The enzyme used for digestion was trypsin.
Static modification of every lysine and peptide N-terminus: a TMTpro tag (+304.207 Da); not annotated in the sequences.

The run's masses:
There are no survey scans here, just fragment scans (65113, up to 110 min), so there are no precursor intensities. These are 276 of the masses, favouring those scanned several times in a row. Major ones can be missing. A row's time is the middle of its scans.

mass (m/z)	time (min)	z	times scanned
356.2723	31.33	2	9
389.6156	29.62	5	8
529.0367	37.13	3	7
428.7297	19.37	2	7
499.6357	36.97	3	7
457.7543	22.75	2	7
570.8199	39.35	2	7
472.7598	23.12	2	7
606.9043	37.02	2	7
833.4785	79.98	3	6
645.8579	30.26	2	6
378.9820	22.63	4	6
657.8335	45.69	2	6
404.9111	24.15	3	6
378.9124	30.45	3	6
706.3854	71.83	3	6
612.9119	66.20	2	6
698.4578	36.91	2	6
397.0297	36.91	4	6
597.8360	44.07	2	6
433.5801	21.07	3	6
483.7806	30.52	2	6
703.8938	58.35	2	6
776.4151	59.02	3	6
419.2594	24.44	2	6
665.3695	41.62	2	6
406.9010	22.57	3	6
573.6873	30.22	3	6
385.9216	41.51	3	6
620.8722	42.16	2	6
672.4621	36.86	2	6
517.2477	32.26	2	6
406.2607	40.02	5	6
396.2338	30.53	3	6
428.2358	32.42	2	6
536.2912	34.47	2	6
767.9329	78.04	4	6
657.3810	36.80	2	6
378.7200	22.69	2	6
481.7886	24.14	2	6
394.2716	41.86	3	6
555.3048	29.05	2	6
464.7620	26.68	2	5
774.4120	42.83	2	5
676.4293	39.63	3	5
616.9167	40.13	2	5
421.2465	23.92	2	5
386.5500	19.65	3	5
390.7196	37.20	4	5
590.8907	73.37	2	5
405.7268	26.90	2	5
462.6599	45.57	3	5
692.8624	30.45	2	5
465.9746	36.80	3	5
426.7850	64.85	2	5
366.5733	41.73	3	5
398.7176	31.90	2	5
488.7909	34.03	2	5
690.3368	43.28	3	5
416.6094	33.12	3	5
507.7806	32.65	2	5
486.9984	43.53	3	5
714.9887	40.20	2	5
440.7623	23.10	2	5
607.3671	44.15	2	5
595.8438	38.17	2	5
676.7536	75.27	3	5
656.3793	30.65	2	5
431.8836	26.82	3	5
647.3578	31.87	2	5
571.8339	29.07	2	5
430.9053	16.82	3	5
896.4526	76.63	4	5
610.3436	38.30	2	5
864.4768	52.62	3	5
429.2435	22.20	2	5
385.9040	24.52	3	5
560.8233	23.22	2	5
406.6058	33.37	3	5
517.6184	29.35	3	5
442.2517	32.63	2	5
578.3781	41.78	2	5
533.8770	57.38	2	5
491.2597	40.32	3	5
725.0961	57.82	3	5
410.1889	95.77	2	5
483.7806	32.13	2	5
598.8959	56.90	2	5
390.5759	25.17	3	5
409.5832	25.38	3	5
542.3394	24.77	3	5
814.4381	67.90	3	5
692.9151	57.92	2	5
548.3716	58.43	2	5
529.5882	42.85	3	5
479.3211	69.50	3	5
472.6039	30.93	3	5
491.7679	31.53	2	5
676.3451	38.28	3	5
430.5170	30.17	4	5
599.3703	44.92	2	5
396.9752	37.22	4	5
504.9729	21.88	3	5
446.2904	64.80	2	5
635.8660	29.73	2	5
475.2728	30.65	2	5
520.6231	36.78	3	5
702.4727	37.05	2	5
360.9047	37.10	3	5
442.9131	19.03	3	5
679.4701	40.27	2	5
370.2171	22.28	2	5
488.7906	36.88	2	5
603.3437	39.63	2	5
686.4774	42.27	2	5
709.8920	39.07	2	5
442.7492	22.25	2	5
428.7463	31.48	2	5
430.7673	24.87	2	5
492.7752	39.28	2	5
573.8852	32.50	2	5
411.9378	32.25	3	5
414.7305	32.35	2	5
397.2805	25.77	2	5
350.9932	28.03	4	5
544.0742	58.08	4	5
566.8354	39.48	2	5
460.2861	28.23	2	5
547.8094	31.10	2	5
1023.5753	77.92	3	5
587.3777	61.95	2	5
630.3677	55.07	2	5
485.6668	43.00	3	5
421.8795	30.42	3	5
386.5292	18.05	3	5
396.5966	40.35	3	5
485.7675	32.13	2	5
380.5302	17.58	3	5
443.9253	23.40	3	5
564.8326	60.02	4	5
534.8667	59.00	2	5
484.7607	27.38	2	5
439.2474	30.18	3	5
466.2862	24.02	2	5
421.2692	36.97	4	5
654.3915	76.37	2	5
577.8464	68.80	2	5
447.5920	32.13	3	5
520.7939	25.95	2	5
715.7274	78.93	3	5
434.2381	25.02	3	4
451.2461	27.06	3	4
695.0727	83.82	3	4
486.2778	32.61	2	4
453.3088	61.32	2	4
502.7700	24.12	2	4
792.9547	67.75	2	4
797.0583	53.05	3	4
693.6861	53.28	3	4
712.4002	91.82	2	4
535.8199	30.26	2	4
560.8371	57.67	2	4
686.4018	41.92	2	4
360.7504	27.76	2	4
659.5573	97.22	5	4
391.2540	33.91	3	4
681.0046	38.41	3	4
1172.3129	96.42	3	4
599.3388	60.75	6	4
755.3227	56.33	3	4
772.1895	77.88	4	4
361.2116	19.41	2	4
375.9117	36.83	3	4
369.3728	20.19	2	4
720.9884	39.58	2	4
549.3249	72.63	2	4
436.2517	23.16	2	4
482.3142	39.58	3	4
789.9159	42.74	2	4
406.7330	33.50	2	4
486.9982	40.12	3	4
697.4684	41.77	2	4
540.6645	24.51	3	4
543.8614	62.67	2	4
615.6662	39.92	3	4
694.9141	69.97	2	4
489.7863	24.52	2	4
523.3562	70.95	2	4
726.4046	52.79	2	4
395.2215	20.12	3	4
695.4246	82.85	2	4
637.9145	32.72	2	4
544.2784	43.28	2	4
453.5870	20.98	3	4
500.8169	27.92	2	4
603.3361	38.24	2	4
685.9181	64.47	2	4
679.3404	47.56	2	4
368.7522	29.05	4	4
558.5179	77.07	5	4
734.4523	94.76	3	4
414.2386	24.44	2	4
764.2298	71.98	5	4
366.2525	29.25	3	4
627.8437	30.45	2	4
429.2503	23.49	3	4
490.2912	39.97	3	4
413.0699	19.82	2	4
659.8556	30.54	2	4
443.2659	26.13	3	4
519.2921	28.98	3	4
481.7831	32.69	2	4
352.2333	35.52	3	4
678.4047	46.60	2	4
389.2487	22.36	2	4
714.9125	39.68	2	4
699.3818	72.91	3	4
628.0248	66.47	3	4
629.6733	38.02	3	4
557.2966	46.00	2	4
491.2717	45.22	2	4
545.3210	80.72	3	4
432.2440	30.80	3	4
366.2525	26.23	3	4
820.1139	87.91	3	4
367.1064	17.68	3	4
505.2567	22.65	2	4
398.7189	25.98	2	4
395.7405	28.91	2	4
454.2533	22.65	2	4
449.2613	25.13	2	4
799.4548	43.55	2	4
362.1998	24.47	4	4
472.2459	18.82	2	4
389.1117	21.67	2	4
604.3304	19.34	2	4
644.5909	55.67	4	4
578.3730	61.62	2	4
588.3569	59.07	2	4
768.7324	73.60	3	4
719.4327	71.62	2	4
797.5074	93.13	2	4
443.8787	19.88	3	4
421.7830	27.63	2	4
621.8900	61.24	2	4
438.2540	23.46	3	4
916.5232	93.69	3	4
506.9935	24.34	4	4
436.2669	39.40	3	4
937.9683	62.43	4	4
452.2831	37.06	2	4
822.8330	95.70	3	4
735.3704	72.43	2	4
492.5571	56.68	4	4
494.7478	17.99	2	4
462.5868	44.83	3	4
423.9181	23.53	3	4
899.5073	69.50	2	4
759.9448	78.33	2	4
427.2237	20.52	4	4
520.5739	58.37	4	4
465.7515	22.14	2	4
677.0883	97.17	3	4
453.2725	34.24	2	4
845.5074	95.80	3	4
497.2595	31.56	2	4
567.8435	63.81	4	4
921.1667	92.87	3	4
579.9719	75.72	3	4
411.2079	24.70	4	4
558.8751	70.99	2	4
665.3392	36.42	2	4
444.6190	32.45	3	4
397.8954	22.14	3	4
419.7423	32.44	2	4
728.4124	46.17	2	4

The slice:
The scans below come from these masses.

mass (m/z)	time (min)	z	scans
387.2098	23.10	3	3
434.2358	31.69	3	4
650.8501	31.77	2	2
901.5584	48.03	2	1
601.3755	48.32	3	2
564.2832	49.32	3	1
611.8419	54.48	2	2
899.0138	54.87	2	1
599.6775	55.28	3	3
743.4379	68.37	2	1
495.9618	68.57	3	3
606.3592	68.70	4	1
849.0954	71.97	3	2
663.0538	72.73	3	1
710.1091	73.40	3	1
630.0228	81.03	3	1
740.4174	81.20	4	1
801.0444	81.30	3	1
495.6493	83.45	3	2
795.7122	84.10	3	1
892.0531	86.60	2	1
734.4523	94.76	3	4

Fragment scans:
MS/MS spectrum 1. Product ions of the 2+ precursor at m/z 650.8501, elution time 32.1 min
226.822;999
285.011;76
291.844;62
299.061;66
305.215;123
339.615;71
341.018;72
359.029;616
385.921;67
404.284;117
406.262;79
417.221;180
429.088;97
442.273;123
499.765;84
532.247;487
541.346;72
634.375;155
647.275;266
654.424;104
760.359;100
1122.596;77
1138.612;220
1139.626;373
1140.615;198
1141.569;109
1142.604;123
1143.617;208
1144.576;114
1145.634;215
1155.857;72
Sequence: HVLN[+0.9840]DNAGR (0.99)
Fragment assignments:
tag ion	305.215
y4	417.221
b1	442.273
b6(2+)	499.765
y5	532.247
b2	541.346
y6	647.275
b3	654.424
y7	760.359

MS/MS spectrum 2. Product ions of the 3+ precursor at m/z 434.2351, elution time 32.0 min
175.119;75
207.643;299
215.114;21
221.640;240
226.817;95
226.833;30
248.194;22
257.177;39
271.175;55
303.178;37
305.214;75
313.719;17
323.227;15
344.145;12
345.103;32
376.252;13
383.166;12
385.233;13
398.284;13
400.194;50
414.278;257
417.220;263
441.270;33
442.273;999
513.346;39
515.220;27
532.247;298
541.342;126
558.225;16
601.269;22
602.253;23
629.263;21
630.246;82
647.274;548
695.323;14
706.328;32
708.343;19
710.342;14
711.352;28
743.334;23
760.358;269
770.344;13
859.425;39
Same neutral mass as scan 1, at another charge and at about the same time. Shared peaks include scan 1's b1, b2, y4, y5, y6 and y7.
Sequence: HVLN[+0.9840]DNAGR (0.99)
Fragment assignments:
y1	175.119
y2-17	215.114
b1(2+)	221.640
b2(2+)	271.175
y3	303.178
tag ion	305.214
internal LN[+0.9840]D	344.145
internal N[+0.9840]DN	345.103
b4(2+)	385.233
y4-17	400.194
a1	414.278
y4	417.220
b1	442.273
a2	513.346
y5-17	515.220
y5	532.247
b2	541.342
y6-18	629.263
y6-17	630.246
y6	647.274
y7-17	743.334
y7	760.358
y8	859.425

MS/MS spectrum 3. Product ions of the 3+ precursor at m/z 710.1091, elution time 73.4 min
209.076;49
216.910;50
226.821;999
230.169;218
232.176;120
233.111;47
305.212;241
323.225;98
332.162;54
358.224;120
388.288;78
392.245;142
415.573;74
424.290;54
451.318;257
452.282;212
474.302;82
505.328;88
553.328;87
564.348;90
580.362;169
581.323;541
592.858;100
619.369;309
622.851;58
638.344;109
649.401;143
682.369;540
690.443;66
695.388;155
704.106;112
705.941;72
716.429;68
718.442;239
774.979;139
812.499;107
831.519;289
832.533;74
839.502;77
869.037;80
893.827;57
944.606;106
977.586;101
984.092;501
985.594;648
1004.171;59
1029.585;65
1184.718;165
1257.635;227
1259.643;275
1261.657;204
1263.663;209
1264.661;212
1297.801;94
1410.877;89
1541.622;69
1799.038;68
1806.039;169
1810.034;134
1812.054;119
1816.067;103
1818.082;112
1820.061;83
Sequence: SLNVLLGKDEK (0.99)
Fragment assignments:
tag ion	305.212
b1	392.245
y1	451.318
b2	505.328
y4(2+)	564.348
y2	580.362
y5(2+)	592.858
b3	619.369
y6(2+)	649.401
a4	690.443
y3	695.388
parent-18(3+)	704.106
y7(2+)	705.941
b4	718.442
b9(2+)	774.979
y9(2+)	812.499
b5	831.519
b10(2+)	839.502
y10(2+)	869.037
b6	944.606
y5	1184.718
y6	1297.801
y7	1410.877

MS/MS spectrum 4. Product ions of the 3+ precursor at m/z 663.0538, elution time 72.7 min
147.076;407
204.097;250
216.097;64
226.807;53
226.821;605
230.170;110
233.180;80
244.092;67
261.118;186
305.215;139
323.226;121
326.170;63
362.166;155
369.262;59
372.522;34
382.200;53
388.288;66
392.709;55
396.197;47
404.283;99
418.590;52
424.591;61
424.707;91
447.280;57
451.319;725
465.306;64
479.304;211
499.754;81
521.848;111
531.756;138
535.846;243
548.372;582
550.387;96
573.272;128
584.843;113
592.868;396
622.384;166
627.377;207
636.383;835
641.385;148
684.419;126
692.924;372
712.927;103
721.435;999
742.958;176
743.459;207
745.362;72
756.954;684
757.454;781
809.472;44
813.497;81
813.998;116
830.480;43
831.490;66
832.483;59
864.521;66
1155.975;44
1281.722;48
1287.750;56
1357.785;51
Sequence: KGYINSLGALTGGQ (0.99)
Fragment assignments:
y1	147.076
y2	204.097
internal TGG	216.097
y3-17	244.092
y3	261.118
tag ion	305.215
y4	362.166
b1(2+)	369.262
b3(2+)	479.304
b4(2+)	535.846
b5(2+)	592.868
b6-18(2+)	627.377
b6(2+)	636.383
b7-17(2+)	684.419
b7(2+)	692.924
b8-17(2+)	712.927
b8(2+)	721.435
b9(2+)	756.954
b9(2+) iso1	757.454
b10(2+)	813.497
b10(2+) iso1	813.998

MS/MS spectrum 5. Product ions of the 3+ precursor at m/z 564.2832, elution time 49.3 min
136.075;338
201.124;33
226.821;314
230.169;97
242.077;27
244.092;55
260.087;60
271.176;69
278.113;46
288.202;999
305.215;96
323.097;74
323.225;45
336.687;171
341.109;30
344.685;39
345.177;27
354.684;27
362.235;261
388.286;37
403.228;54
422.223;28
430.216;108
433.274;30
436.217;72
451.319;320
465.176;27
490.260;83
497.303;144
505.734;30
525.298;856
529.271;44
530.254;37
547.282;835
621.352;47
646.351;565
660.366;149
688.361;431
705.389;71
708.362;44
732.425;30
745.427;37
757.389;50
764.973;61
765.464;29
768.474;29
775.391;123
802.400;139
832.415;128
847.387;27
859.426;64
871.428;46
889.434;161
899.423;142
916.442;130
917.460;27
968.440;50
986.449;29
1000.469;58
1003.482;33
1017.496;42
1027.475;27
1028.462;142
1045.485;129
Sequence: GYYNGGEVGSDIR (0.99)
Fragment assignments:
imm(Y)	136.075
internal GSD-18	242.077
internal GGE	244.092
internal GSD	260.087
y2-17	271.176
internal YN	278.113
y2	288.202
tag ion	305.215
b1	362.235
y3	403.228
y9-18(2+)	436.217
y4	490.260
a2	497.303
b2	525.298
y5-18	529.271
y5-17	530.254
y5	547.282
y6	646.351
a3	660.366
b3	688.361
y7-18	757.389
y7	775.391
b4	802.400
y8	832.415
b5	859.426
y9-18	871.428
y9	889.434
b6-17	899.423
b6	916.442
y10-17	986.449
y10	1003.482
a7	1017.496
b7-18	1027.475
b7-17	1028.462
b7	1045.485

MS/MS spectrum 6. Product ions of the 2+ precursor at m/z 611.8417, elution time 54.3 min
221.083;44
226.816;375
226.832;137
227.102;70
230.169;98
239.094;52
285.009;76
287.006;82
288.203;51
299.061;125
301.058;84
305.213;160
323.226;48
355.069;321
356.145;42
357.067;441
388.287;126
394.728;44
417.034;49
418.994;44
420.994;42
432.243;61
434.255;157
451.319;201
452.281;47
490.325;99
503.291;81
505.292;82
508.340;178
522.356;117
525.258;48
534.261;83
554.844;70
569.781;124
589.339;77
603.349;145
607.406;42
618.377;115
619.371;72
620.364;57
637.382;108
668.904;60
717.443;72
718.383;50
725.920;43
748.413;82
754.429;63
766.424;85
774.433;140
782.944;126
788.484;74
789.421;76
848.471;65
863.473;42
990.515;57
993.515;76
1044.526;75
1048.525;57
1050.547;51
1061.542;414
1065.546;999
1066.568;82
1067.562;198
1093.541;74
Sequence: EAIVAMER (0.70)
Fragment assignments:
tag ion	305.213
b1	434.255
b2	505.292
b3	618.377
b4	717.443
y6	718.383
b5	788.484
y7	789.421

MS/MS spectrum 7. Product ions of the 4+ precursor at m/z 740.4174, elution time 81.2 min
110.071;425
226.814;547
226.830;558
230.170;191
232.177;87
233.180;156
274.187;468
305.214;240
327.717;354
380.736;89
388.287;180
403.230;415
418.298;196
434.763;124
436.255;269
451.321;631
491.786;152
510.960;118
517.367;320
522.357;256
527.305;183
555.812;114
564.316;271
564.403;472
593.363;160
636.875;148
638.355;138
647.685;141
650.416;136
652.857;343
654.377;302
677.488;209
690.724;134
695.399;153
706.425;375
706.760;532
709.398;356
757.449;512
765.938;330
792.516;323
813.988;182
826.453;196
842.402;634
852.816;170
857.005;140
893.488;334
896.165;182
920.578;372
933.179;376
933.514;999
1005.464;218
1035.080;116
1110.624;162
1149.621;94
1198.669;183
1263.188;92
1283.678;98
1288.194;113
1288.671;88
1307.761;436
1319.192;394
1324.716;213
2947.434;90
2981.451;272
Sequence: MGAYDYLTKPFKIDEVR (0.90)
Fragment assignments:
y2	274.187
tag ion	305.214
y3	403.230
b1	436.255
b3	564.316
y12(3+)	706.425
y12(3+) iso1	706.760
b9(2+)	826.453
b5	842.402
b14(3+)	852.816
b6	1005.464
y8	1307.761

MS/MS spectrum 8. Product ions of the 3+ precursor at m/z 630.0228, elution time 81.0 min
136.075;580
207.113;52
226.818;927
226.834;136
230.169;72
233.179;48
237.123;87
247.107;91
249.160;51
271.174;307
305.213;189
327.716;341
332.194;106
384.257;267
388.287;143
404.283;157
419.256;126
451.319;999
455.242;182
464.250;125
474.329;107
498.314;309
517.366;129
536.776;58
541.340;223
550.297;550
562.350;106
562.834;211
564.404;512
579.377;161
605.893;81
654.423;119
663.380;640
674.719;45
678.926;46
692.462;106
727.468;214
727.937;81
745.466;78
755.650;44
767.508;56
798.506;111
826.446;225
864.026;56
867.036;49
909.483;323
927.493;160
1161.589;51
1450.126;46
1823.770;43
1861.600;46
Sequence: NMIYTYAYLK (0.99)
Fragment assignments:
imm(Y)	136.075
tag ion	305.213
b1	419.256
y1	451.319
b2	550.297
y2	564.404
b3	663.380
y3	727.468
y4	798.506
b4	826.446
b5-18	909.483
b5	927.493
b7	1161.589

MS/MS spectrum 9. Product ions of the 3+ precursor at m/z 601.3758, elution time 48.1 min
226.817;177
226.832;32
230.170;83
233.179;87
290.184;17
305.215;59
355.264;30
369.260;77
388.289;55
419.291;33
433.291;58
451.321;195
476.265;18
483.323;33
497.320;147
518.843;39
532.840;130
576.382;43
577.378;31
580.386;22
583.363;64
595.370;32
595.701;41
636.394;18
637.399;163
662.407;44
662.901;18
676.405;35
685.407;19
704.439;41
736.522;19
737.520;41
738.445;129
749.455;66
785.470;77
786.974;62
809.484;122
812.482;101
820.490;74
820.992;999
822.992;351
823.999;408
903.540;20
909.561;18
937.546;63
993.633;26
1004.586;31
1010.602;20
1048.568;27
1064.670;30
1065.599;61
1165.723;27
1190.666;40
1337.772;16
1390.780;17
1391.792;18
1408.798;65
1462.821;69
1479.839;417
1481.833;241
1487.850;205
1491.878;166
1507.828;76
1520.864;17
Sequence: KQQATWK (0.99)
Fragment assignments:
tag ion	305.215
b1(2+)	369.260
b2(2+)	433.291
y1	451.321
b3(2+)	497.320
b4(2+)	532.840
b5(2+)	583.363
parent-18(3+)	595.370
parent-17(3+)	595.701
y2	637.399
b6(2+)	676.405
b1	737.520
y3	738.445
y4	809.484
y5	937.546
b3	993.633
y6-17	1048.568
b4	1064.670
y6	1065.599
b5	1165.723

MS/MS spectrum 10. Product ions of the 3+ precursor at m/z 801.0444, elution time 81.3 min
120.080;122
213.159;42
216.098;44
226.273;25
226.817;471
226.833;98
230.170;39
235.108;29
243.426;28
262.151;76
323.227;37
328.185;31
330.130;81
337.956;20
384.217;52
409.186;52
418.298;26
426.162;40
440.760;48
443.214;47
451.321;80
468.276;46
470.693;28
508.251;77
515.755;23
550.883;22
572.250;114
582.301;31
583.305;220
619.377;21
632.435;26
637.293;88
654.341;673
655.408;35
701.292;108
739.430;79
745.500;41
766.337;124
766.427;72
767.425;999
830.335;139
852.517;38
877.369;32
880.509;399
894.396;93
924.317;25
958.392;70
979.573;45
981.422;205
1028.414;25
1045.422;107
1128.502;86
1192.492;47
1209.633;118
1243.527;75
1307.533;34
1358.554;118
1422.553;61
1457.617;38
Sequence: YDAILVDDFSQEEYM[+15.9949]SR (0.99)
Fragment assignments:
imm(F)	120.080
internal LV	213.159
internal SQ	216.098
internal FS	235.108
y2	262.151
internal LVD	328.185
internal VDD	330.130
y3	409.186
internal LVDD	443.214
b1	468.276
y7-18(2+)	470.693
y4-64	508.251
y4	572.250
b2	583.305
y5-64	637.293
b3	654.341
y5	701.292
a4	739.430
y6-64	766.337
b4	767.425
y6	830.335
a5	852.517
b5	880.509
y7-64	894.396
y7	958.392
b6	979.573
y8-64	981.422
y8	1045.422
y9-64	1128.502
y9	1192.492
b8	1209.633
y10-64	1243.527
y11-64	1358.554
y11	1422.553
y12-64	1457.617

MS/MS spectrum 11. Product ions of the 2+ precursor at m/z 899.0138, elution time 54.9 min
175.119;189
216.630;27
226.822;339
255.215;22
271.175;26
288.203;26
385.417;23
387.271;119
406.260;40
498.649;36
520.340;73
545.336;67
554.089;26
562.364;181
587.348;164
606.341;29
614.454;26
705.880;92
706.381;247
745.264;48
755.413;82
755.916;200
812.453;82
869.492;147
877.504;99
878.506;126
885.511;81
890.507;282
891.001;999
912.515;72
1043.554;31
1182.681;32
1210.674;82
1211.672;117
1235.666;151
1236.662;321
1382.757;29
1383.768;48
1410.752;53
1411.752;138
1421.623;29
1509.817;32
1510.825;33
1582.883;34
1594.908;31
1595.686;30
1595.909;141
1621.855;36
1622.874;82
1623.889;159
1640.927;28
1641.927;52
Sequence: TRPPEVPEAEVLR (0.99)
Fragment assignments:
y1	175.119
y2-17	271.175
y2	288.203
y3	387.271
b1	406.260
b2-17	545.336
b2	562.364
y5	587.348
b10(2+)	705.880
b11(2+)	755.413
b5	885.511
parent-17(2+)	890.507
y8	912.515
a8	1182.681
b8	1210.674
b8 iso1	1211.672
y11	1235.666
a10	1382.757
a10 iso1	1383.768
b10	1410.752
b11	1509.817
b11 iso1	1510.825

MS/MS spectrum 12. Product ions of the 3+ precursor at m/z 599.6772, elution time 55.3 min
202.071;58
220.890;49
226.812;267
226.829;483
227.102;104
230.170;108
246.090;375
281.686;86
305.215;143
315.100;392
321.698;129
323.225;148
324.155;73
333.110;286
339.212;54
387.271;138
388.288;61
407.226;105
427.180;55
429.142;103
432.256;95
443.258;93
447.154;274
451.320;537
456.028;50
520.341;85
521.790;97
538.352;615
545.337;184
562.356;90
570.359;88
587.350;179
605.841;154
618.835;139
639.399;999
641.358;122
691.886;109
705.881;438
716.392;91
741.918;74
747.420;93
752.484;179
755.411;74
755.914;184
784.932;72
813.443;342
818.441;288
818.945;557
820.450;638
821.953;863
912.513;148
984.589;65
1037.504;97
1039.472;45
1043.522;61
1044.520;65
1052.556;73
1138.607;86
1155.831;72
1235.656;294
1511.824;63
The same neutral mass as scan 11, in a different charge state and at about the same time. Recurring here: scan 11's b2, b10(2+), b11(2+), y3, y5, y8 and y11.
Sequence: TRPPEVPEAEVLR (0.99)
Fragment assignments:
b2(2+)	281.686
tag ion	305.215
b3-17(2+)	321.698
internal PPE	324.155
y3	387.271
y7(2+)	407.226
internal PEAE	427.180
b5(2+)	443.258
b2-17	545.337
b2	562.356
y5	587.350
b8(2+)	605.841
b9(2+)	641.358
b10(2+)	705.881
y6	716.392
b11(2+)	755.411
y7	813.443
y8	912.513
y10	1138.607
y11	1235.656

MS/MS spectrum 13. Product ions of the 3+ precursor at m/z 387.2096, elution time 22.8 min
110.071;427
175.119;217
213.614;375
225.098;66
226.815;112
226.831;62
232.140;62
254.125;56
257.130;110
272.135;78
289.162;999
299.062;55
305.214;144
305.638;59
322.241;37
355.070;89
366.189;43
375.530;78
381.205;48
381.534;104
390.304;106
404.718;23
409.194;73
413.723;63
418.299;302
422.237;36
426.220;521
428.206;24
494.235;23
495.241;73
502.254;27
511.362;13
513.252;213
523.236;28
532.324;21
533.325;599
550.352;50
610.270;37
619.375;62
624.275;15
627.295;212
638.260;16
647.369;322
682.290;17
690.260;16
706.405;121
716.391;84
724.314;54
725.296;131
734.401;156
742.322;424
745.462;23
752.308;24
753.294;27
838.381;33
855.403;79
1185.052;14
Sequence: IDNSHGGR (0.99)
Fragment assignments:
imm(H)	110.071
y1	175.119
y4(2+)	213.614
internal SH	225.098
y2	232.140
y5(2+)	257.130
y3-17	272.135
y3	289.162
tag ion	305.214
y6-17(2+)	305.638
parent-18(3+)	381.205
parent-17(3+)	381.534
a1	390.304
y4-17	409.194
b1	418.299
y4	426.220
y5-18	495.241
y5	513.252
b2	533.325
y6-17	610.270
a3	619.375
y6	627.295
b3	647.369
a4	706.405
b4-18	716.391
y7-18	724.314
y7-17	725.296
b4	734.401
y7	742.322

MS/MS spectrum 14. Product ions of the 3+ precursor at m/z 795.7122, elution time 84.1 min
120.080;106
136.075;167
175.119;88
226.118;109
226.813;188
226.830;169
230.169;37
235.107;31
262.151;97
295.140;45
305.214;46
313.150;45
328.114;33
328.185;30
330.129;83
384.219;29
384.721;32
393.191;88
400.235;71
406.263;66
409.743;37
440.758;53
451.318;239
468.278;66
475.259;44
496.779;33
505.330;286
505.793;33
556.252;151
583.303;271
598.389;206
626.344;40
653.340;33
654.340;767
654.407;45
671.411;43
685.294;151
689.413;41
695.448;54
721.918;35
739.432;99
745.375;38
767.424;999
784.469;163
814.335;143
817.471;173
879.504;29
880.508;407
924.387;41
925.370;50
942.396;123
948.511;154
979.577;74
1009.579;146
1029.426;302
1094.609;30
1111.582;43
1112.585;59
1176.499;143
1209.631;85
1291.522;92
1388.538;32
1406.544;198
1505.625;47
Compared with scan 10, the neutral mass is about 16.00 Da lighter. Recurring here: that scan's b1, b2, b3, b4, b5, b6, b8 and y2. Shifted by that mass: scan 10's y3 to 393.191, y4 to 556.252, y5 to 685.294, y6 to 814.335, y7 to 942.396.
Sequence: YDAILVDDFSQEEYMSR (0.99)
Fragment assignments:
imm(F)	120.080
imm(Y)	136.075
y1	175.119
internal FS	235.107
y2	262.151
tag ion	305.214
internal LVD	328.185
internal VDD	330.129
y3	393.191
b1	468.278
y4	556.252
b2	583.303
a3	626.344
b3	654.340
y5	685.294
a4	739.432
b4	767.424
y6	814.335
b5	880.508
y7-18	924.387
y7-17	925.370
y7	942.396
b6	979.577
y8	1029.426
b7	1094.609
y9	1176.499
b8	1209.631
y10	1291.522
y11-18	1388.538
y11	1406.544
y12	1505.625
Likely interfering peptide: TVPSQMYYTPQWFK/3 at m/z 795.42, with y1 451.318, b2 505.330, y2 598.389, b4 689.413, y3 784.469, b5 817.471, b6 948.511, y5 1009.579, b7 1111.582

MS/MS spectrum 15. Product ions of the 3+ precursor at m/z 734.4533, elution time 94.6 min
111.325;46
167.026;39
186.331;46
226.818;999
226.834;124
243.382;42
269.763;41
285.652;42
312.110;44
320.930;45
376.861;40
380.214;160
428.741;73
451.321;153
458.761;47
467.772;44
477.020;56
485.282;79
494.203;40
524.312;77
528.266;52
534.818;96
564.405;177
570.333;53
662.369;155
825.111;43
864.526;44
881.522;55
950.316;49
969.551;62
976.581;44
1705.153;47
Sequence: EDLPPLVALTANVLK (0.90)
Fragment assignments:
y1	451.321
y2	564.405
b3	662.369
b6	969.551

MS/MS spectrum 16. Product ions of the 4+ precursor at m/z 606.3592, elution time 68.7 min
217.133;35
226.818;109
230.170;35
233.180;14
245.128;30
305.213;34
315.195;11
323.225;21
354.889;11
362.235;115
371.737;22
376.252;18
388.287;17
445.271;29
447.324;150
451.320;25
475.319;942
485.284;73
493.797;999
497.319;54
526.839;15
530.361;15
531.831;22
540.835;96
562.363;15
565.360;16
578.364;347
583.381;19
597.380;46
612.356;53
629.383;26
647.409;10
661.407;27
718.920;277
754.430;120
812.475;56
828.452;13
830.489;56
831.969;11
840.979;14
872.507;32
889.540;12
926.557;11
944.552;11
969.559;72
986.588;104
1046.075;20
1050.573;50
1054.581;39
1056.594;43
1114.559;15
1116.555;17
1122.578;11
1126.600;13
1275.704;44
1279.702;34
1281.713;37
Sequence: AKGQSLQDPFLNALRR (0.99)
Fragment assignments:
internal PF-28	217.133
internal PF	245.128
tag ion	305.213
y5(2+)	315.195
y6(2+)	371.737
b1	376.252
y7(2+)	445.271
y8-17(2+)	485.284
y8(2+)	493.797
b4(2+)	497.319
b5-18(2+)	531.831
b5(2+)	540.835
b6(2+)	597.380
y5-17	612.356
y5	629.383
b7(2+)	661.407
b8(2+)	718.920
b10-18(2+)	831.969
b10(2+)	840.979
y7-17	872.507
y7	889.540
y8-17	969.559
y8	986.588

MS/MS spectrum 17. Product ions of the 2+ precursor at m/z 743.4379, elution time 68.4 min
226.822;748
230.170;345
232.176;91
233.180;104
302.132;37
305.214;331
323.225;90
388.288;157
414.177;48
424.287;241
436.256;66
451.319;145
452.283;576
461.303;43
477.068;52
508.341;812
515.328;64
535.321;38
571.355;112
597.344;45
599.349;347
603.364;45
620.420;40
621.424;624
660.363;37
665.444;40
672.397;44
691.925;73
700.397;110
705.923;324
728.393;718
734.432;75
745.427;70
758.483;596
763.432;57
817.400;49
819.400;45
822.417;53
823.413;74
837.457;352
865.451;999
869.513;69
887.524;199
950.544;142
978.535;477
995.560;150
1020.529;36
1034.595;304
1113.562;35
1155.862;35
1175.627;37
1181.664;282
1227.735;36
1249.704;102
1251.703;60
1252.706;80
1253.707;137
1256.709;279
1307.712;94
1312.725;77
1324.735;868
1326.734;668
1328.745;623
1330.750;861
Sequence: FFEHLKG (0.99)
Fragment assignments:
tag ion	305.214
internal FEH	414.177
a1	424.287
b1	452.283
y2	508.341
a2	571.355
b2	599.349
y3	621.424
a3	700.397
b6(2+)	705.923
b3	728.393
parent-18(2+)	734.432
y4	758.483
a4	837.457
b4	865.451
y5-18	869.513
y5	887.524
a5	950.544
b5	978.535
y6	1034.595

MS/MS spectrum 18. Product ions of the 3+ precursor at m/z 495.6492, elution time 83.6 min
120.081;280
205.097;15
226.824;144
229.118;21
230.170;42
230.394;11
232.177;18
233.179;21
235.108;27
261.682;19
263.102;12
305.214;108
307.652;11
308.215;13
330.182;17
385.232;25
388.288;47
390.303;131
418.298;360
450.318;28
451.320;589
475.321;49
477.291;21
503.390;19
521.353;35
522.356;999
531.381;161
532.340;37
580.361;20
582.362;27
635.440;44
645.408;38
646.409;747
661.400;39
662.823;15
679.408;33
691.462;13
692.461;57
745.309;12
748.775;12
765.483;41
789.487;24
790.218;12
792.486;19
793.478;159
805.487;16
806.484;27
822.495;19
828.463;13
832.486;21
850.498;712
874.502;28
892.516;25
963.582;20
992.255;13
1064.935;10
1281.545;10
Sequence: IIDFGIAK (0.99)
Fragment assignments:
imm(F)	120.081
internal FG	205.097
internal ID	229.118
internal DF-28	235.108
y2(2+)	261.682
internal DF	263.102
tag ion	305.214
a1	390.303
b1	418.298
y1	451.320
a2	503.390
y2	522.356
b2	531.381
y3	635.440
b3	646.409
y4	692.461
a4	765.483
b4	793.478
b5-18	832.486
b5	850.498
b6	963.582

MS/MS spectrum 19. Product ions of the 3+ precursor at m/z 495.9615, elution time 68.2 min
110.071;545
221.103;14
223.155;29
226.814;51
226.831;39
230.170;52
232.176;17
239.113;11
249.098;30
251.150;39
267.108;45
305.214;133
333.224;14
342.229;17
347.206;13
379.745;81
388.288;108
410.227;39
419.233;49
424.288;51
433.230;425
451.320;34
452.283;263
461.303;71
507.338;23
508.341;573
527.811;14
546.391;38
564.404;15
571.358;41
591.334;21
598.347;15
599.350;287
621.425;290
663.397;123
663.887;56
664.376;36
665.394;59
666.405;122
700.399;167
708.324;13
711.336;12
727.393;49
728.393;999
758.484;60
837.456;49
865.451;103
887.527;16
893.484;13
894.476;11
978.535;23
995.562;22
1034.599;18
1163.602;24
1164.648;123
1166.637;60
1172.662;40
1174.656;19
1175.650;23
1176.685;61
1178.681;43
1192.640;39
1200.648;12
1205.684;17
The same neutral mass as scan 17, at another charge and at about the same time. The peaks in common include scan 17's b3, b4, b5, y2, y3, y4, y5 and y6.
Sequence: FFEHLKG (0.99)
Fragment assignments:
imm(H)	110.071
internal HL-28	223.155
internal EH-28	239.113
internal EH-18	249.098
internal HL	251.150
internal EH	267.108
tag ion	305.214
y4(2+)	379.745
a1	424.288
b4(2+)	433.230
b1	452.283
y2	508.341
internal LK	546.391
a2	571.358
b2	599.350
y3	621.425
a3	700.399
b3	728.393
y4	758.484
a4	837.456
b4	865.451
y5	887.527
b5	978.535
y6	1034.599

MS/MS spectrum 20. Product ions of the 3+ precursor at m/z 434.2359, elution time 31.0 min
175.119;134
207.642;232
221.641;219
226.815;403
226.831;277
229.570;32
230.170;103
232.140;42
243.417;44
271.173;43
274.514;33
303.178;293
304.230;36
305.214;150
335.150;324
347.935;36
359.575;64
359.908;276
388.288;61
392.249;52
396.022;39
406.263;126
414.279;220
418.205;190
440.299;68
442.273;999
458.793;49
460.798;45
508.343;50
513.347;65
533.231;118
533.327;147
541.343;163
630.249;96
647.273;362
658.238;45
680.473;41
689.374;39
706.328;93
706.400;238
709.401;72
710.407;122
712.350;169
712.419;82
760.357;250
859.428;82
Same neutral mass as scan 1, in a different charge state. A modification may sit on another residue here, which would move the fragments between the two sites. Shared peaks include scan 1's b1, b2, y6 and y7.
Sequence: HVLNDN[+0.9840]AGR (0.99)
Fragment assignments:
y1	175.119
b1(2+)	221.641
y2	232.140
b2(2+)	271.173
y3	303.178
tag ion	305.214
a1	414.279
y4	418.205
b1	442.273
a2	513.347
y5	533.231
b2	541.343
y6-17	630.249
y6	647.273
y7	760.357
y8	859.428

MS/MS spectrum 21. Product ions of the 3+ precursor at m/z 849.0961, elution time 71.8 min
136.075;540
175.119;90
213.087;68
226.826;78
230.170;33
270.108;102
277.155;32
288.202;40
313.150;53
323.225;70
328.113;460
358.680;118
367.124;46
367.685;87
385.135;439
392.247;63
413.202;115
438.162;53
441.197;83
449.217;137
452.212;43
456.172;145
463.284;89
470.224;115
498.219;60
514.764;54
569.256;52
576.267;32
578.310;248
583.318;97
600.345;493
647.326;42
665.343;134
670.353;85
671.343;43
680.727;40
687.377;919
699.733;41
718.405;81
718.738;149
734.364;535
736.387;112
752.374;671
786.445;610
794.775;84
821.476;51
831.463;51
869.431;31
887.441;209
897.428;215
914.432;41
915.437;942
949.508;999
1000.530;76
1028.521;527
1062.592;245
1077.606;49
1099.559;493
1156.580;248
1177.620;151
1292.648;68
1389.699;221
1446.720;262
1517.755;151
Sequence: SADSSYLAGPDDIYVSPSQIR (0.99)
Fragment assignments:
imm(Y)	136.075
y1	175.119
internal PD	213.087
internal GPD	270.108
internal YL	277.155
y2	288.202
internal PSQ	313.150
internal PDD	328.113
internal GPDD	385.135
b1	392.247
internal PDDI	441.197
b2	463.284
b3	578.310
y5-17	583.318
y5	600.345
b4-18	647.326
b4	665.343
y6-17	670.353
y6	687.377
b5-18	734.364
b5	752.374
y7	786.445
a6	887.441
b6-18	897.428
b6	915.437
y8	949.508
a7	1000.530
b7	1028.521
y9	1062.592
b8	1099.559
b9	1156.580
y10	1177.620
y11	1292.648
y12	1389.699
y13	1446.720
y14	1517.755

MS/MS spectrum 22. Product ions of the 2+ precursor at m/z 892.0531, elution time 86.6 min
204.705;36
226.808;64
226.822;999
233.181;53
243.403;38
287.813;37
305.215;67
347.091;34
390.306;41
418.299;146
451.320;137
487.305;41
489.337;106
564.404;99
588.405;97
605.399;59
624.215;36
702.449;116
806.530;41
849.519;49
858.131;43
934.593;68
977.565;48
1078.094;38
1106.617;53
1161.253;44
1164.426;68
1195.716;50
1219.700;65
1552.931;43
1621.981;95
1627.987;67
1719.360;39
Sequence: LAVNFGAEILK (0.99)
Fragment assignments:
tag ion	305.215
a1	390.306
b1	418.299
y1	451.320
b2	489.337
y2	564.404
b3	588.405
b4	702.449
y4	806.530
b5	849.519
y6	934.593
b8	1106.617
b9	1219.700

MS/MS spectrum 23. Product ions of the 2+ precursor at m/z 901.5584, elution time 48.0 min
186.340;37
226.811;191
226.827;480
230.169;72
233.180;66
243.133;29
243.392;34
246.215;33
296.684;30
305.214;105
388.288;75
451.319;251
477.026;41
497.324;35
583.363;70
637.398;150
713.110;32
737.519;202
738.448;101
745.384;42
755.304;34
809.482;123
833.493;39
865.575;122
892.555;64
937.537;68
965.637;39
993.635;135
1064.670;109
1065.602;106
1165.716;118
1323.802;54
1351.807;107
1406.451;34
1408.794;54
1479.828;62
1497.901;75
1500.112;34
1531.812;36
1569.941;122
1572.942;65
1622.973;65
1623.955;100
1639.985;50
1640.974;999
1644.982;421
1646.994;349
The same neutral mass as scan 9, at another charge and at about the same time. The peaks in common include that scan's b5, b5(2+), y1, y2, y3, y4, y5 and y6.
Sequence: KQQATWK (0.99)
Fragment assignments:
tag ion	305.214
y1	451.319
b5(2+)	583.363
y2	637.398
b1	737.519
y3	738.448
y4	809.482
b2	865.575
parent-18(2+)	892.555
y5	937.537
a3	965.637
b3	993.635
b4	1064.670
y6	1065.602
b5	1165.716
a6	1323.802
b6	1351.807

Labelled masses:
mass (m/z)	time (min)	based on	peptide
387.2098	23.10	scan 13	IDNSHGGR
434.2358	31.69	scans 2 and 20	HVLN[+0.9840]DNAGR
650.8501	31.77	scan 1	HVLN[+0.9840]DNAGR
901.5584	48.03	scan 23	KQQATWK
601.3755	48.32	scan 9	KQQATWK
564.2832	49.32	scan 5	GYYNGGEVGSDIR
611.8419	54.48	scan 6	EAIVAMER (uncertain)
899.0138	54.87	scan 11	TRPPEVPEAEVLR
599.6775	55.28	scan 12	TRPPEVPEAEVLR
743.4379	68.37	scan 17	FFEHLKG
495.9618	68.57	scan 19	FFEHLKG
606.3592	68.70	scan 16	AKGQSLQDPFLNALRR
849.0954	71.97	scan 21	SADSSYLAGPDDIYVSPSQIR
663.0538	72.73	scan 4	KGYINSLGALTGGQ
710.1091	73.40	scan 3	SLNVLLGKDEK
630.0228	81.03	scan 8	NMIYTYAYLK
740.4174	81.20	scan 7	MGAYDYLTKPFKIDEVR
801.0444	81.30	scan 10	YDAILVDDFSQEEYM[+15.9949]SR
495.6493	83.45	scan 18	IIDFGIAK
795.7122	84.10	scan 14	YDAILVDDFSQEEYMSR
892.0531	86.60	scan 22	LAVNFGAEILK
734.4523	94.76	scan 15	EDLPPLVALTANVLK